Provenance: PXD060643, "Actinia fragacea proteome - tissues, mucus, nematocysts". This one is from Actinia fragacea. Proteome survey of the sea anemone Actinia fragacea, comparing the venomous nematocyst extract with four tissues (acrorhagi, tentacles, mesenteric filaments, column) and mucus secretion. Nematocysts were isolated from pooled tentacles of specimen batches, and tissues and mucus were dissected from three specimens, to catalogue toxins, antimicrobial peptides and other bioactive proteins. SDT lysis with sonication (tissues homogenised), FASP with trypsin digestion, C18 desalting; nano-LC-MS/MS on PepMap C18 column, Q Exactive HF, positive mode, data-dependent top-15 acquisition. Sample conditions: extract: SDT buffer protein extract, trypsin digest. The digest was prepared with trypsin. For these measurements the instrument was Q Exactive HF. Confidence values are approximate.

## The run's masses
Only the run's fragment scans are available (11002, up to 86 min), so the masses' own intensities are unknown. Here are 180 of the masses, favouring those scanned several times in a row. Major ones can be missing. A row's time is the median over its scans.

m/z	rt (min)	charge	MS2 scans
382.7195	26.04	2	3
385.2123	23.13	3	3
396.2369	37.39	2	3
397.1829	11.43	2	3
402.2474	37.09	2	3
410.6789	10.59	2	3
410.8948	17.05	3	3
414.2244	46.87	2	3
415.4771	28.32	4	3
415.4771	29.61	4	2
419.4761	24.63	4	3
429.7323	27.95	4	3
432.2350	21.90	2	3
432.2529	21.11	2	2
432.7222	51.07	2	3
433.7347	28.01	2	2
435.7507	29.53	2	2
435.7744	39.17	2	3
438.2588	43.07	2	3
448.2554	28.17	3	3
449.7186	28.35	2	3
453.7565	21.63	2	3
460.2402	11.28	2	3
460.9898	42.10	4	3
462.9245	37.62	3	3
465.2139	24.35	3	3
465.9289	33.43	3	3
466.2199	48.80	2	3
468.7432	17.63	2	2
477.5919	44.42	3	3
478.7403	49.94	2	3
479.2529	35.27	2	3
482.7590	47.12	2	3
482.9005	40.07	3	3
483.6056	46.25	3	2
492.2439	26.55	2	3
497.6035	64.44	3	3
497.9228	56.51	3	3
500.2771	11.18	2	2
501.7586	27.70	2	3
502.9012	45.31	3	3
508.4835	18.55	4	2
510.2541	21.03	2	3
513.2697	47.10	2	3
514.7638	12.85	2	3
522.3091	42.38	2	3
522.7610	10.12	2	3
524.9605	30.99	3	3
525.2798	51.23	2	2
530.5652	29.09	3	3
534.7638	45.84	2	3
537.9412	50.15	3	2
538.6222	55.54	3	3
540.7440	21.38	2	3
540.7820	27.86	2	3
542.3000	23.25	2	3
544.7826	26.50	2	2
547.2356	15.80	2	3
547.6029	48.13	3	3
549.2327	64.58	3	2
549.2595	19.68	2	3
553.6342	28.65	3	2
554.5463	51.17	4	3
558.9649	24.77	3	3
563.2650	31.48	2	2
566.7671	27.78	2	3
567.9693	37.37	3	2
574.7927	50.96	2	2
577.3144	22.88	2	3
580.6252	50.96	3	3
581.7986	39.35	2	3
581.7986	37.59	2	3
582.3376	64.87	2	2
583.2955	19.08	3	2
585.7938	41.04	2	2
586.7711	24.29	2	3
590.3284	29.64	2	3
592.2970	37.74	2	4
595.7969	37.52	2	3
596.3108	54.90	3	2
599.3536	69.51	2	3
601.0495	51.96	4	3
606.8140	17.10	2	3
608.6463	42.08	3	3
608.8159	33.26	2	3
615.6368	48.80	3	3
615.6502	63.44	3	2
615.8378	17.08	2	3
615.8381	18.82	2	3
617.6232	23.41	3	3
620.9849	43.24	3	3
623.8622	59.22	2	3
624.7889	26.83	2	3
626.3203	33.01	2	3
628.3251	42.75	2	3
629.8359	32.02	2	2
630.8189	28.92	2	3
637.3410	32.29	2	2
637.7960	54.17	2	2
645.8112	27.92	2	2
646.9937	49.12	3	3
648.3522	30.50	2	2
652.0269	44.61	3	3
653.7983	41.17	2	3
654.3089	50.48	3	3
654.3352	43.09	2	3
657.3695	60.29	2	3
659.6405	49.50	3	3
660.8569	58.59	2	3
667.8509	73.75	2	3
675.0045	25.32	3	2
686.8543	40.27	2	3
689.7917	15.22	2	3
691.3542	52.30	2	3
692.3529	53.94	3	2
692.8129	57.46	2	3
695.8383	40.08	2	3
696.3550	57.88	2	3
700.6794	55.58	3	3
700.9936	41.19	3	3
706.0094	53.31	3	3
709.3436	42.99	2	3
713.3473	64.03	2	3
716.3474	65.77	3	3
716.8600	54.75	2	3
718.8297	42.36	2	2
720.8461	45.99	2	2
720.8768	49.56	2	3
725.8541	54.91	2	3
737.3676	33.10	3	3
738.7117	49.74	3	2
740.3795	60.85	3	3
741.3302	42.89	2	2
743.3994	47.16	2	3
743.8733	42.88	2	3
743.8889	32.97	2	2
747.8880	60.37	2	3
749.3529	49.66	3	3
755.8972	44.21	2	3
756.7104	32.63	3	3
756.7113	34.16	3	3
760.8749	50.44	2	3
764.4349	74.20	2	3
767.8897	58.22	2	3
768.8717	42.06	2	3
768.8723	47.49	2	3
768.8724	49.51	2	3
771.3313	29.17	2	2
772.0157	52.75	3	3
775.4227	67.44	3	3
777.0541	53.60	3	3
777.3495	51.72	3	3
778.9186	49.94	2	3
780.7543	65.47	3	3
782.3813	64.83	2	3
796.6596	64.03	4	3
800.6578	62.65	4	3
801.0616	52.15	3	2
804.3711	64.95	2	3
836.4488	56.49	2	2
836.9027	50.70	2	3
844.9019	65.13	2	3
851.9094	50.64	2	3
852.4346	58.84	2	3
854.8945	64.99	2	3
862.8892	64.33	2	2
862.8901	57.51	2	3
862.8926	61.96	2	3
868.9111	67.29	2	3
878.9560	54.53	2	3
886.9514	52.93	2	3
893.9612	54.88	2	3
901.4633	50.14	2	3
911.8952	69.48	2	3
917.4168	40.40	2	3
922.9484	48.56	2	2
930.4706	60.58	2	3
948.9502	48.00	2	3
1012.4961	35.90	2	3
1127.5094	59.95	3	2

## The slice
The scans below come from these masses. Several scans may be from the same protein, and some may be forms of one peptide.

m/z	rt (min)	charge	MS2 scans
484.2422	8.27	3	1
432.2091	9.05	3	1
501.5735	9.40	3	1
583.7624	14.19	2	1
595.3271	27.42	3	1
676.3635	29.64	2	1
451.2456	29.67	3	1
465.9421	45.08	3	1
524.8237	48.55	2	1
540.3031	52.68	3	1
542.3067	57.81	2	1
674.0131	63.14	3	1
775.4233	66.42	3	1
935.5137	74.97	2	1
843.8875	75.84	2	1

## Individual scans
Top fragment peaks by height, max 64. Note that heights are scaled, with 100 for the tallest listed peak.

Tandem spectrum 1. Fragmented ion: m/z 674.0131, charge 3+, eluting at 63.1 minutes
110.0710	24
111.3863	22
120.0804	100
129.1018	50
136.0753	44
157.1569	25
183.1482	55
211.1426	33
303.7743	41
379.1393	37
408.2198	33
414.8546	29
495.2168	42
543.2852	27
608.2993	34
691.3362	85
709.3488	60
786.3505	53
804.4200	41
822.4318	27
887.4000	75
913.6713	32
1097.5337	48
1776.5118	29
Marked peaks: y3 = 408.2198; y6 = 786.3505; y7 = 887.4000; y9 = 1097.5337; b4 = 495.2168; b5 = 608.2993; b6 = 709.3488; b7 = 822.4318; y1-H2O = 129.1018; b6-H2O = 691.3362; b7-H2O = 804.4200; int(PI-CO) = 183.1482; int(PI) = 211.1426; int(C(cam)FA) = 379.1393; immonium H = 110.0710; immonium F = 120.0804
Putative IDs: {"EVHELTITPITC(cam)FAFNK": 0.99}
Protein: Actin-related protein 2/3 complex subunit (LOC116291185, A0A6P8HNC4, Actinia tenebrosa)

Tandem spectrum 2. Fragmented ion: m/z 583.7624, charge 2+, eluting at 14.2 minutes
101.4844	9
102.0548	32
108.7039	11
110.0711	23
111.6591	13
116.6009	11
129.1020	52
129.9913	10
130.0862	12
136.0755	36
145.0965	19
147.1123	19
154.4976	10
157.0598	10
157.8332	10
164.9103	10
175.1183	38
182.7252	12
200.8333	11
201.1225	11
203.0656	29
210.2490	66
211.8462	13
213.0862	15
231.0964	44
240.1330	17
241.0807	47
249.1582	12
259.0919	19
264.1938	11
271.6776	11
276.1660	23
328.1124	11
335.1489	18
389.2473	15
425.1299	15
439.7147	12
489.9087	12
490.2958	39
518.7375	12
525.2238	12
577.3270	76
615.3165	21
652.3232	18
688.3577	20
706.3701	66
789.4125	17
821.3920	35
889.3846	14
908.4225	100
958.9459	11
Marked peaks: y1 = 175.1183; y2 = 276.1660; y3 = 389.2473; y4 = 490.2958; y5 = 577.3270; y6 = 706.3701; y7 = 821.3920; y8 = 908.4225; b2 = 259.0919; y6-H2O = 688.3577; b2-H2O = 241.0807; b3-H2O = 328.1124; a1 = 102.0548; a2 = 231.0964; int(SD) = 203.0656
Putative IDs: {"EESDESTLTR": 0.99}
Protein: Vicilin-like seed storage protein At2g18540 isoform X5 (LOC116309075, A0A6P8J6S6, Actinia tenebrosa)

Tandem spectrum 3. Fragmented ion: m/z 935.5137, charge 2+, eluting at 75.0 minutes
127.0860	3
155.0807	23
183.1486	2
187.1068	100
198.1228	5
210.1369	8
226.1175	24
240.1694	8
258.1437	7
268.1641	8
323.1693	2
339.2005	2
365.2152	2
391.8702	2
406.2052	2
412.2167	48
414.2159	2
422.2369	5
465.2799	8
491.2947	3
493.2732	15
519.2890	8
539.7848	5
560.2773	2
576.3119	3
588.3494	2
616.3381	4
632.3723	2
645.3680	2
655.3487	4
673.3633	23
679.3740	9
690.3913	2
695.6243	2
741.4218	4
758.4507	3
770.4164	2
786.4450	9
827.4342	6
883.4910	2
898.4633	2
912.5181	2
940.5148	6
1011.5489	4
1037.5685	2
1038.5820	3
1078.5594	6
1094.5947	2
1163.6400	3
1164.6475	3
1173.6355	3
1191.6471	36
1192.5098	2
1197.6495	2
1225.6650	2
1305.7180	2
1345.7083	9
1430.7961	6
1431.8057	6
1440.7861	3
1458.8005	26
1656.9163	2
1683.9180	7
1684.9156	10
Marked peaks: y2 = 187.1068; y3 = 258.1437; y5 = 412.2167; y8 = 679.3740; y14 = 1197.6495; b2 = 155.0807; b5 = 406.2052; b7 = 560.2773; b8 = 673.3633; b9 = 770.4164; b10 = 827.4342; b13 = 1078.5594; b14 = 1191.6471; b16 = 1345.7083; b17 = 1458.8005; b20 = 1683.9180; b8-H2O = 655.3487; b14-H2O = 1173.6355; b17-H2O = 1440.7861; a2 = 127.0860; a8 = 645.3680; int(PGA) = 226.1175; int(PGL) = 268.1641; int(PGAP) = 323.1693; int(LPGA) = 339.2005; int(PPGL) = 365.2152; int(PGLPG) = 422.2369; int(PGLPGA) = 493.2732; int(PGPPGL) = 519.2890; b20+i = 1684.9156
Putative IDs: {"GPPGPPGLPGPPGLPGLPGAPA": 0.99}
Protein: Collagen alpha-1(IX) chain-like (LOC116296641, A0A6P8I6A9, Actinia tenebrosa)

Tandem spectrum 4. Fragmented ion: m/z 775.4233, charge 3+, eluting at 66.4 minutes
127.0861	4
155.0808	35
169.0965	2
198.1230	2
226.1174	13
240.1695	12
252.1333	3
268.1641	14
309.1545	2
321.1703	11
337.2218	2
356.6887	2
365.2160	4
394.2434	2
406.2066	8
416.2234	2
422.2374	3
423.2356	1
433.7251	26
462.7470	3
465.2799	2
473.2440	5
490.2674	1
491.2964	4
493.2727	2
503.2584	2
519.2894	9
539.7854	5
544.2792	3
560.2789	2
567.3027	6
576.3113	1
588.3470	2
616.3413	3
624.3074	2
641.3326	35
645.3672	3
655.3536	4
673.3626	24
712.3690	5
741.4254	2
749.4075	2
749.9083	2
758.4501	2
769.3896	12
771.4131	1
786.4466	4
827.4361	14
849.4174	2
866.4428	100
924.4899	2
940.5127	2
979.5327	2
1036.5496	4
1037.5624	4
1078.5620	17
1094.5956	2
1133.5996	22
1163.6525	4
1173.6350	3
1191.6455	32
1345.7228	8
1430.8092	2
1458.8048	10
Relative to scan 3, the neutral mass is about 454.24 Da heavier. Recurring here: that scan's b5, b7, b8, b10, b13, b14, b16 and b17. Shifted by that mass: that scan's y2 to 641.3326 (y7 here), y3 to 712.3690 (y8 here), y5 to 866.4428 (y10 here), y8 to 1133.5996 (y13 here).
Marked peaks: y4 = 416.2234; y5 = 473.2440; y6 = 544.2792; y7 = 641.3326; y7(2+) = 321.1703; y8 = 712.3690; y8(2+) = 356.6887; y9 = 769.3896; y10 = 866.4428; y10(2+) = 433.7251; y11 = 979.5327; y11(2+) = 490.2674; y12 = 1036.5496; y13 = 1133.5996; y13(2+) = 567.3027; y17(2+) = 749.4075; b2 = 155.0808; b3 = 252.1333; b4 = 309.1545; b5 = 406.2066; b6 = 503.2584; b7 = 560.2789; b8 = 673.3626; b10 = 827.4361; b11 = 924.4899; b13 = 1078.5620; b14 = 1191.6455; b16 = 1345.7228; b17 = 1458.8048; y7-NH3 = 624.3074; y10-NH3 = 849.4174; b8-H2O = 655.3536; b14-H2O = 1173.6350; a2 = 127.0861; a8 = 645.3672; a14 = 1163.6525; a17 = 1430.8092; int(AP) = 169.0965; int(PGA) = 226.1174; int(PGL) = 268.1641; int(PPGL) = 365.2160; int(PGLPG) = 422.2374; int(PGLPGA) = 493.2727; int(PGPPGL) = 519.2894; y17(2+)+i = 749.9083
Putative IDs: {"GPPGPPGLPGPPGLPGLPGAPAGPSGR": 0.98}
Protein: Collagen alpha-1(IX) chain-like (LOC116296641, A0A6P8I6A9, Actinia tenebrosa)

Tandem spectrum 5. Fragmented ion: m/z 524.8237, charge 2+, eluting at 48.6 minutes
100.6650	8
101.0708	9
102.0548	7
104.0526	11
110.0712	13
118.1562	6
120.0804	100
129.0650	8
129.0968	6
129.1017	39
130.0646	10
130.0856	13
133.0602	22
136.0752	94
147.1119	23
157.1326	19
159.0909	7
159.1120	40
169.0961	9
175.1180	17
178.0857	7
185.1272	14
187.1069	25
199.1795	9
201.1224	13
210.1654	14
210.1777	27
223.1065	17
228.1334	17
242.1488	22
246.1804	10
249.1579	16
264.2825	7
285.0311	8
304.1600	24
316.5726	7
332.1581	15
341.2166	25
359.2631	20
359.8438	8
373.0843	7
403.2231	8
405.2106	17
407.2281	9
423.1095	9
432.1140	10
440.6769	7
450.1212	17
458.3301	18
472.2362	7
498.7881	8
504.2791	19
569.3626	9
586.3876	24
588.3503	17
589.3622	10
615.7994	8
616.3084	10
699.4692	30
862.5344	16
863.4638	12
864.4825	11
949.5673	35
Marked peaks: y1 = 147.1119; y2 = 246.1804; y3 = 359.2631; y4 = 458.3301; y5 = 586.3876; y6 = 699.4692; y7 = 862.5344; y8 = 949.5673; b2 = 187.1069; y1-H2O = 129.1017; y1-NH3 = 130.0856; y5-NH3 = 569.3626; b2-H2O = 169.0961; b3-H2O = 332.1581; a2 = 159.1120; int(IQV) = 341.2166; int(YIQ) = 405.2106; int(YIQV) = 504.2791; immonium Q = 101.0708; immonium Y = 136.0752
Putative IDs: {"VSYIQVIVK": 0.99}
Protein: protein-tyrosine-phosphatase (LOC116287967, A0A6P8H512, Actinia tenebrosa)

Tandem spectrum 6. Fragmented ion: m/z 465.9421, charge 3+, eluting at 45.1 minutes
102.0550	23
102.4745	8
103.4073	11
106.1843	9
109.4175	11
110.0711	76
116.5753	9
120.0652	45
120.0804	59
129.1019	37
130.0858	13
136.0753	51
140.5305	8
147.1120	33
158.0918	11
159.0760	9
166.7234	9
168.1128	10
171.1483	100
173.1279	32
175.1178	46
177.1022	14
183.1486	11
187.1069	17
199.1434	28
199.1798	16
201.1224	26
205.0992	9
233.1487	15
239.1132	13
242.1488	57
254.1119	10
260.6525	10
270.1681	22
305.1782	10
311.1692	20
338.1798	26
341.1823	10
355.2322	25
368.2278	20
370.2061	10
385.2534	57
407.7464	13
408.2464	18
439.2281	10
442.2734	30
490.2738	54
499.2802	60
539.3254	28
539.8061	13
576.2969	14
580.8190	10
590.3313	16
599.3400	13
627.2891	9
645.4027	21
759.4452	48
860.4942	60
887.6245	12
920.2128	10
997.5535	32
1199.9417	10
Marked peaks: y1 = 175.1178; y3 = 385.2534; y5 = 645.4027; y6 = 759.4452; y7 = 860.4942; y8 = 997.5535; y8(2+) = 499.2802; y10(2+) = 599.3400; b2 = 199.1434; y1-NH3 = 158.0918; y3-NH3 = 368.2278; y8-H2O(2+) = 490.2738; y9-H2O(2+) = 539.8061; y10-H2O(2+) = 590.3313; a2 = 171.1483; int(VT-CO) = 173.1279; int(VT) = 201.1224; int(HT) = 239.1132; int(TVH) = 338.1798; int(TVHT) = 439.2281; immonium H = 110.0711; immonium F = 120.0804
Putative IDs: {"VVTVHTNFLPLR": 0.99}
Protein: Actin-related protein 2/3 complex subunit (LOC116291185, A0A6P8HNC4, Actinia tenebrosa)

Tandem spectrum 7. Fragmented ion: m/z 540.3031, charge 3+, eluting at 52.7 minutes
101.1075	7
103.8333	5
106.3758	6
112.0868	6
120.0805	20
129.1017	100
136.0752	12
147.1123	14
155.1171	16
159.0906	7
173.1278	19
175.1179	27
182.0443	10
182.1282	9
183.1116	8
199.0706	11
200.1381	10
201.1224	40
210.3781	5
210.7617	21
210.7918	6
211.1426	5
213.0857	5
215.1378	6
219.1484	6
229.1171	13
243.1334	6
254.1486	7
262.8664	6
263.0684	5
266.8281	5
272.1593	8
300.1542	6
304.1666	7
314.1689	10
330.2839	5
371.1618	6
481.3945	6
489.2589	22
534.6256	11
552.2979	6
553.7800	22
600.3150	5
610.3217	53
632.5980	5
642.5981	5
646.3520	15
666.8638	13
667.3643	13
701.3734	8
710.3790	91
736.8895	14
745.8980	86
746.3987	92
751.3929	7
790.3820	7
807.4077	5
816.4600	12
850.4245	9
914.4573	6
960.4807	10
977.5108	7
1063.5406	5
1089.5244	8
Marked peaks: y1 = 175.1179; y4(2+) = 304.1666; y6 = 807.4077; y8 = 977.5108; y8(2+) = 489.2589; y9(2+) = 553.7800; y10(2+) = 610.3217; y11(2+) = 666.8638; y12(2+) = 710.3790; y13(2+) = 745.8980; b2 = 200.1381; y6-NH3 = 790.3820; y8-NH3 = 960.4807; y9-NH3 = 1089.5244; y12-H2O(2+) = 701.3734; y13-H2O(2+) = 736.8895; b2-H2O = 182.1282; b2-NH3 = 183.1116; a1 = 101.1075; prec-NH3(3+) = 534.6256; int(SI-CO) = 173.1278; int(SI) = 201.1224; int(LE-CO) = 215.1378; int(LE) = 243.1334; int(ASI-H2O) = 254.1486; int(ASI) = 272.1593; int(LEG) = 300.1542; int(LAE) = 314.1689; immonium R-NH3 = 112.0868; immonium F = 120.0805; y11(2+)+i = 667.3643; y13(2+)+i = 746.3987
Putative IDs: {"KASILEGLAEEFRR": 0.99}
Protein: Vicilin-like seed storage protein At2g18540 isoform X5 (LOC116309075, A0A6P8J6S6, Actinia tenebrosa)

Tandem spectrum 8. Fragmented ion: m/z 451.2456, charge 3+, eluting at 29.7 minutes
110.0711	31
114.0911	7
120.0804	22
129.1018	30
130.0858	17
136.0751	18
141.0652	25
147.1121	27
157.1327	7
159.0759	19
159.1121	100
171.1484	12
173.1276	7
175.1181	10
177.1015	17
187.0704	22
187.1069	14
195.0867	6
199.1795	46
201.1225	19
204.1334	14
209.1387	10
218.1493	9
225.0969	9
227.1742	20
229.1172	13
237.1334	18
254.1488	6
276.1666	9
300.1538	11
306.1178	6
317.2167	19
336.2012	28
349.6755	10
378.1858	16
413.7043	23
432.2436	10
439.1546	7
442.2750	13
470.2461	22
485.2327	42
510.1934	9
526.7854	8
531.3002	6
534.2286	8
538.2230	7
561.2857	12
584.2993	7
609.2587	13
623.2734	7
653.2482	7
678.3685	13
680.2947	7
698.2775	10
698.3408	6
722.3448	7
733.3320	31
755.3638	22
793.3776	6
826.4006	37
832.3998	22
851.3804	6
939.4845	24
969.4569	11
Marked peaks: y1 = 147.1121; y2 = 218.1493; y3 = 317.2167; y3(2+) = 159.1121; y4 = 432.2436; y5 = 561.2857; y6 = 698.3408; y6(2+) = 349.6755; y7 = 755.3638; y7(2+) = 378.1858; y8 = 826.4006; y8(2+) = 413.7043; y9 = 939.4845; y9(2+) = 470.2461; y10(2+) = 526.7854; b2 = 187.0704; b3 = 300.1538; y1-H2O = 129.1018; y1-NH3 = 130.0858; y2-NH3 = 201.1225; a2 = 159.0759; int(GH) = 195.0867; int(II-CO) = 199.1795; int(II) = 227.1742; int(DI) = 229.1172; int(GHED) = 439.1546; immonium H = 110.0711
Putative IDs: {"ADIILAGHEDVAK": 0.99}
Protein: Myosin-2 essential light chain-like (LOC116306524, A0A6P8J4P7, Actinia tenebrosa)

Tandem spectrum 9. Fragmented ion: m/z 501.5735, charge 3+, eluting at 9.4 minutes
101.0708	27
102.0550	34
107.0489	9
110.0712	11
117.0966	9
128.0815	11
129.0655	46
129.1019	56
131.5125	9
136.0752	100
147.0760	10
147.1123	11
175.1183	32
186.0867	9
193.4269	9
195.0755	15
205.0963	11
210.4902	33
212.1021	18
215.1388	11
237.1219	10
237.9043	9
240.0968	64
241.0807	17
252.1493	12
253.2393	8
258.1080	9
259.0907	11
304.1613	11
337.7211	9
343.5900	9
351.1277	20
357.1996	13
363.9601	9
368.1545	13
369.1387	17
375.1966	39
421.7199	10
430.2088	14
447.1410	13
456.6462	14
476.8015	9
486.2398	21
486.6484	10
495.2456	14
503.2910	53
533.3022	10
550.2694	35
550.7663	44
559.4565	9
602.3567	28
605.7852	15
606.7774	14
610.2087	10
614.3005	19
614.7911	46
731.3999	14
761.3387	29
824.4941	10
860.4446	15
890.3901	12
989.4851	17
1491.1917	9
Marked peaks: y1 = 175.1183; y2 = 304.1613; y3 = 375.1966; y4 = 503.2910; y4(2+) = 252.1493; y5 = 602.3567; y6 = 731.3999; y7 = 860.4446; y8 = 989.4851; y8(2+) = 495.2456; b2 = 258.1080; y6-H2O(2+) = 357.1996; y7-H2O(2+) = 421.7199; y8-H2O(2+) = 486.2398; y9-H2O(2+) = 550.2694; y9-NH3(2+) = 550.7663; y10-H2O(2+) = 614.3005; y10-NH3(2+) = 614.7911; b2-H2O = 240.0968; b2-NH3 = 241.0807; b3-H2O = 368.1545; b3-NH3 = 369.1387; a1 = 102.0550; int(EE) = 259.0907; immonium Q = 101.0708
Putative IDs: {"EQQQEEEVKAER": 0.99}
Protein: Vicilin-like seed storage protein At2g18540 isoform X5 (LOC116309075, A0A6P8J6S6, Actinia tenebrosa)

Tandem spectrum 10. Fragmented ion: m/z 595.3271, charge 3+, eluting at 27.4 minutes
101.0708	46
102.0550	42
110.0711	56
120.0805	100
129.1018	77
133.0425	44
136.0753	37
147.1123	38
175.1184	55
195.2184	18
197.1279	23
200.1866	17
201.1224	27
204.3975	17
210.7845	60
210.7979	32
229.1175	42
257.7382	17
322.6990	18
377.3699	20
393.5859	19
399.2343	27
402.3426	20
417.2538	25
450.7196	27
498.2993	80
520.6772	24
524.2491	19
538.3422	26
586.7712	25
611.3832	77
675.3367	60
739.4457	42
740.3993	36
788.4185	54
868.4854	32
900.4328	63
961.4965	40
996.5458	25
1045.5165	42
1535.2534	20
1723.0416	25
Marked peaks: y1 = 175.1184; y3 = 417.2538; y5 = 675.3367; y6 = 788.4185; y8 = 1045.5165; b3 = 399.2343; b4 = 498.2993; b5 = 611.3832; b6 = 739.4457; b7 = 868.4854; b8 = 996.5458; immonium Q = 101.0708; immonium E = 102.0550
Putative IDs: {"RIEVLQEQLEENKR": 0.99}
Protein: Radixin-like (LOC116303170, A0A6P8INX1, Actinia tenebrosa)

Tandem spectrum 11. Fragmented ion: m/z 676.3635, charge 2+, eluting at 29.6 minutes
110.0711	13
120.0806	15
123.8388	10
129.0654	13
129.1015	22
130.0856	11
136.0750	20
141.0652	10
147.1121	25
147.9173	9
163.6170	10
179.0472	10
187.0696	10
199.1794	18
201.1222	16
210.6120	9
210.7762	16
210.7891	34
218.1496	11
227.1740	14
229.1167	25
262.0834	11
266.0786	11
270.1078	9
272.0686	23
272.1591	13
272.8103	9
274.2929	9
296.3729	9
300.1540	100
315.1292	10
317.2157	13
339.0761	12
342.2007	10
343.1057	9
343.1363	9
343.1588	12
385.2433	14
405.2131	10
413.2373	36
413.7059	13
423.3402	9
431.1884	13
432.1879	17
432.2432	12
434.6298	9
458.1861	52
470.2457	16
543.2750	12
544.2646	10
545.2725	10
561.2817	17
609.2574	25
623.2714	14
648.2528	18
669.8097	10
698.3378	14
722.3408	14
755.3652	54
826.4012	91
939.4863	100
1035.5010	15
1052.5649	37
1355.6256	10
The same neutral mass as scan 8, at another charge and at about the same time. Recurring here: that scan's y4, y5, y6, y7, y8, y8(2+), y9 and y9(2+).
Marked peaks: y1 = 147.1121; y2 = 218.1496; y3 = 317.2157; y4 = 432.2432; y5 = 561.2817; y6 = 698.3378; y7 = 755.3652; y8 = 826.4012; y8(2+) = 413.7059; y9 = 939.4863; y9(2+) = 470.2457; y10 = 1052.5649; b2 = 187.0696; b3 = 300.1540; b4 = 413.2373; b10 = 1035.5010; y1-H2O = 129.1015; y1-NH3 = 130.0856; y2-NH3 = 201.1222; y5-H2O = 543.2750; y5-NH3 = 544.2646; a3 = 272.1591; a4 = 385.2433; int(AG) = 129.0654; int(II-CO) = 199.1794; int(II) = 227.1740; int(DI) = 229.1167; int(DII) = 342.2007; immonium H = 110.0711
Putative IDs: {"ADIILAGHEDVAK": 0.99}
Protein: Myosin-2 essential light chain-like (LOC116306524, A0A6P8J4P7, Actinia tenebrosa)

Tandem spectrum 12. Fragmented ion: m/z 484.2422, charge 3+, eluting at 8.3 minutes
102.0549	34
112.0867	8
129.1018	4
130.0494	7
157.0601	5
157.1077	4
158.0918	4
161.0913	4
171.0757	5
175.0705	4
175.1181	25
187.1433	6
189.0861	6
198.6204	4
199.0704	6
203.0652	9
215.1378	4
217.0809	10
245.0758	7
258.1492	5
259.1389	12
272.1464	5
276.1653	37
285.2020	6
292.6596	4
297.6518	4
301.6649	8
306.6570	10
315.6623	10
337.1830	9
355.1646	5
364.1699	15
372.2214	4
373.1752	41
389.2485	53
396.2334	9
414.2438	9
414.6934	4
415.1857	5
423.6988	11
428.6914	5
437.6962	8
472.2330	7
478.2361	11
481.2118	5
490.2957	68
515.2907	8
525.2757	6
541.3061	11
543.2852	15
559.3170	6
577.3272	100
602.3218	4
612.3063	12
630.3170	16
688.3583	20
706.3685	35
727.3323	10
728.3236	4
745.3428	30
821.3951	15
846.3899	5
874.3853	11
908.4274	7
Relative to scan 2, this peptide measures about 284.19 Da heavier. Recurring here: scan 2's y1, y2, y3, y4, y5, y6, y7 and y8. Shifted by that mass: that scan's b2 to 543.2852 (b4 here).
Marked peaks: y1 = 175.1181; y2 = 276.1653; y3 = 389.2485; y4 = 490.2957; y5 = 577.3272; y6 = 706.3685; y7 = 821.3951; y8 = 908.4274; b2 = 285.2020; b3 = 414.2438; b4 = 543.2852; b4(2+) = 272.1464; b5 = 630.3170; b5(2+) = 315.6623; b6 = 745.3428; b6(2+) = 373.1752; b7 = 874.3853; b7(2+) = 437.6962; b8(2+) = 481.2118; y1-H2O = 157.1077; y1-NH3 = 158.0918; y2-NH3 = 259.1389; y3-NH3 = 372.2214; y5-H2O = 559.3170; y6-H2O = 688.3583; b3-H2O = 396.2334; b3-H2O(2+) = 198.6204; b4-H2O = 525.2757; b5-H2O = 612.3063; b5-H2O(2+) = 306.6570; b6-H2O = 727.3323; b6-NH3 = 728.3236; b6-H2O(2+) = 364.1699; b7-H2O(2+) = 428.6914; a4 = 515.2907; a5 = 602.3218; a7 = 846.3899; prec-H2O(3+) = 478.2361; int(ST-CO) = 161.0913; int(ST-H2O) = 171.0757; int(SD-CO) = 175.0705; int(TL-CO) = 187.1433; int(ST) = 189.0861; int(ES-H2O) = 199.0704; int(SD) = 203.0652; int(TL) = 215.1378; int(ES) = 217.0809; int(DE) = 245.0758; immonium E = 102.0549; immonium R-NH3 = 112.0867
Putative IDs: {"RKEESDESTLTR": 0.99}
Protein: Vicilin-like seed storage protein At2g18540 isoform X5 (LOC116309075, A0A6P8J6S6, Actinia tenebrosa)

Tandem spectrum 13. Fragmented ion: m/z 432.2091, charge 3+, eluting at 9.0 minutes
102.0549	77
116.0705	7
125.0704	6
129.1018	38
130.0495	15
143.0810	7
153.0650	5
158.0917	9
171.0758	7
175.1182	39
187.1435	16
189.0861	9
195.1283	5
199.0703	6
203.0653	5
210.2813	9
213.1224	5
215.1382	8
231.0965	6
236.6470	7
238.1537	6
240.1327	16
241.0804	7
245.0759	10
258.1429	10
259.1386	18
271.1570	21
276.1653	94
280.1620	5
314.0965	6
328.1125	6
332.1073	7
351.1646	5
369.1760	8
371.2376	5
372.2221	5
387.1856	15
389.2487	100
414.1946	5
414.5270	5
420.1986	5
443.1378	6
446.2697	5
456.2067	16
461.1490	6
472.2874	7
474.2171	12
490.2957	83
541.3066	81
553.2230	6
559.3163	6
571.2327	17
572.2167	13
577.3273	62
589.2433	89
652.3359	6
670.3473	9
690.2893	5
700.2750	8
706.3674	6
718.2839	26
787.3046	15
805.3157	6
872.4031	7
Against scan 2, this peptide measures about 128.10 Da heavier. Shared peaks include scan 2's y1, y2, y3, y4, y5 and y6. Shifted by that mass: that scan's b2 to 387.1856 (b3 here).
Marked peaks: y1 = 175.1182; y2 = 276.1653; y3 = 389.2487; y3(2+) = 195.1283; y4 = 490.2957; y5 = 577.3273; y6 = 706.3674; b2 = 258.1429; b3 = 387.1856; b4 = 474.2171; b5 = 589.2433; b6 = 718.2839; b7 = 805.3157; y1-NH3 = 158.0917; y2-NH3 = 259.1386; y3-H2O = 371.2376; y3-NH3 = 372.2221; y4-H2O = 472.2874; y4-H2O(2+) = 236.6470; y5-H2O = 559.3163; y5-H2O(2+) = 280.1620; b2-H2O = 240.1327; b3-H2O = 369.1760; b4-H2O = 456.2067; b5-H2O = 571.2327; b5-NH3 = 572.2167; b6-H2O = 700.2750; b7-H2O = 787.3046; a6 = 690.2893; int(ST-H2O) = 171.0758; int(TL-CO) = 187.1435; int(ST) = 189.0861; int(SD) = 203.0653; int(TL) = 215.1382; int(DE) = 245.0759; int(ESD-H2O) = 314.0965; int(ESD) = 332.1073; int(EESD) = 461.1490; immonium E = 102.0549
Putative IDs: {"KEESDESTLTR": 0.99}
Protein: Vicilin-like seed storage protein At2g18540 isoform X5 (LOC116309075, A0A6P8J6S6, Actinia tenebrosa)

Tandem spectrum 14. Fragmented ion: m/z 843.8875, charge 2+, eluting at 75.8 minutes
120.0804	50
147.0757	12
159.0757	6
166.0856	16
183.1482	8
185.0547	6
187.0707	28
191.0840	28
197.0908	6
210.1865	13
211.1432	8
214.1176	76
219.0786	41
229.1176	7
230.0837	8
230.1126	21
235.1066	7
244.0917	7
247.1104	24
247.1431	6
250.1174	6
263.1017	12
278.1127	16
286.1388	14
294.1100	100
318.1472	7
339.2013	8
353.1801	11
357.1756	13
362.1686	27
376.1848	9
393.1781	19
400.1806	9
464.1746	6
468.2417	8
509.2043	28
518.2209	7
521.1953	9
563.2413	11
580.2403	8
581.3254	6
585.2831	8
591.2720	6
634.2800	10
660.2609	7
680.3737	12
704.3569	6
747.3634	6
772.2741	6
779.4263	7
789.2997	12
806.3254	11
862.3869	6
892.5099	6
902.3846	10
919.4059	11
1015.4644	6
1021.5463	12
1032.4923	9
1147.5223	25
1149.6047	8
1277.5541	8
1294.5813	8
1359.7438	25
Marked peaks: y2 = 147.0757; y3 = 294.1100; y4 = 393.1781; b2 = 187.0707; b3 = 286.1388; b4 = 400.1806; b5 = 563.2413; b7 = 806.3254; b8 = 919.4059; b9 = 1032.4923; b10 = 1147.5223; b11 = 1294.5813; y3-CH4SO = 230.1126; y6-CH4SO = 591.2720; y7-CH4SO = 704.3569; b6-NH3 = 660.2609; b7-NH3 = 789.2997; b8-NH3 = 902.3846; b9-NH3 = 1015.4644; b11-NH3 = 1277.5541; a2 = 159.0757; int(VM(ox)A) = 318.1472; int(NEL) = 357.1756; int(DFV) = 362.1686; int(IDF) = 376.1848; int(DFVM(ox)) = 509.2043; int(NYNE) = 521.1953; immonium F = 120.0804
Putative IDs: {"GEVNYNELIDFVM(ox)AG": 0.99}
Protein: Myosin-2 essential light chain-like (LOC116306524, A0A6P8J4P7, Actinia tenebrosa)

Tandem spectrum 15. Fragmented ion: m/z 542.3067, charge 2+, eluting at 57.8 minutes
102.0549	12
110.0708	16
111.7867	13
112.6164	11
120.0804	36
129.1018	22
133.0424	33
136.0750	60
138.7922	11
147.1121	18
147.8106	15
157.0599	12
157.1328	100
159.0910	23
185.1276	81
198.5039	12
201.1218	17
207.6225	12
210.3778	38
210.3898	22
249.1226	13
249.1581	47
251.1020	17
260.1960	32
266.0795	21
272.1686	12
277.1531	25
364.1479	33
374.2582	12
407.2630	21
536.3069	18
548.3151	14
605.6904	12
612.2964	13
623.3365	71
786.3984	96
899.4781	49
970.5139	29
Marked peaks: y1 = 147.1121; y2 = 260.1960; y3 = 407.2630; y4 = 536.3069; y5 = 623.3365; y6 = 786.3984; y7 = 899.4781; y8 = 970.5139; b2 = 185.1276; y1-H2O = 129.1018; a2 = 157.1328; int(IY-CO) = 249.1581; int(YS) = 251.1020; int(IY) = 277.1531; int(SEF) = 364.1479; immonium E = 102.0549; immonium F = 120.0804; immonium Y = 136.0750
Putative IDs: {"LAIYSEFLK": 0.99}
Protein: Myosin-2 essential light chain-like (LOC116306524, A0A6P8J4P7, Actinia tenebrosa)

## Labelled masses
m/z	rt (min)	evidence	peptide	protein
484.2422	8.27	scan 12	RKEESDESTLTR	Vicilin-like seed storage protein At2g18540 isoform X5 (A0A6P8J6S6)
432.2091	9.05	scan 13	KEESDESTLTR	Vicilin-like seed storage protein At2g18540 isoform X5 (A0A6P8J6S6)
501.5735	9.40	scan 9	EQQQEEEVKAER	Vicilin-like seed storage protein At2g18540 isoform X5 (A0A6P8J6S6)
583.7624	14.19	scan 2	EESDESTLTR	Vicilin-like seed storage protein At2g18540 isoform X5 (A0A6P8J6S6)
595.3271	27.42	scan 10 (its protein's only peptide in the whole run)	RIEVLQEQLEENKR	Radixin-like (A0A6P8INX1) (rests on one peptide)
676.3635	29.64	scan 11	ADIILAGHEDVAK	Myosin-2 essential light chain-like (A0A6P8J4P7)
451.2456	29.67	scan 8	ADIILAGHEDVAK	Myosin-2 essential light chain-like (A0A6P8J4P7)
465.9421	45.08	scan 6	VVTVHTNFLPLR	Actin-related protein 2/3 complex subunit (A0A6P8HNC4)
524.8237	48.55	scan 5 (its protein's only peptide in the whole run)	VSYIQVIVK	protein-tyrosine-phosphatase (A0A6P8H512) (rests on one peptide)
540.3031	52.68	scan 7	KASILEGLAEEFRR	Vicilin-like seed storage protein At2g18540 isoform X5 (A0A6P8J6S6)
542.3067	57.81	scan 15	LAIYSEFLK	Myosin-2 essential light chain-like (A0A6P8J4P7)
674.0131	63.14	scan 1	EVHELTITPITC(cam)FAFNK	Actin-related protein 2/3 complex subunit (A0A6P8HNC4)
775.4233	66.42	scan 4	GPPGPPGLPGPPGLPGLPGAPAGPSGR	Collagen alpha-1(IX) chain-like (A0A6P8I6A9)
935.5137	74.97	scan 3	GPPGPPGLPGPPGLPGLPGAPA	Collagen alpha-1(IX) chain-like (A0A6P8I6A9)
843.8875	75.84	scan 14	GEVNYNELIDFVM(ox)AG	Myosin-2 essential light chain-like (A0A6P8J4P7)

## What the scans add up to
- Scans 1 and 6: 2 peptides of Actin-related protein 2/3 complex subunit (LOC116291185, A0A6P8HNC4, Actinia tenebrosa). These scans cover residues 5-21 and 242-253 of its 376 residues.
- Scans 2, 7, 9, 12 and 13: 5 peptides of Vicilin-like seed storage protein At2g18540 isoform X5 (LOC116309075, A0A6P8J6S6, Actinia tenebrosa). These scans cover residues 68-79, 98-109 and 173-186 of its 414 residues.
- Scans 3 and 4: 2 peptides of Collagen alpha-1(IX) chain-like (LOC116296641, A0A6P8I6A9, Actinia tenebrosa). These scans cover residues 99-125 of its 431 residues.
- Scans 8, 11, 14 and 15: 3 peptides of Myosin-2 essential light chain-like (LOC116306524, A0A6P8J4P7, Actinia tenebrosa). These scans cover residues 67-75 and 121-148 of its 148 residues.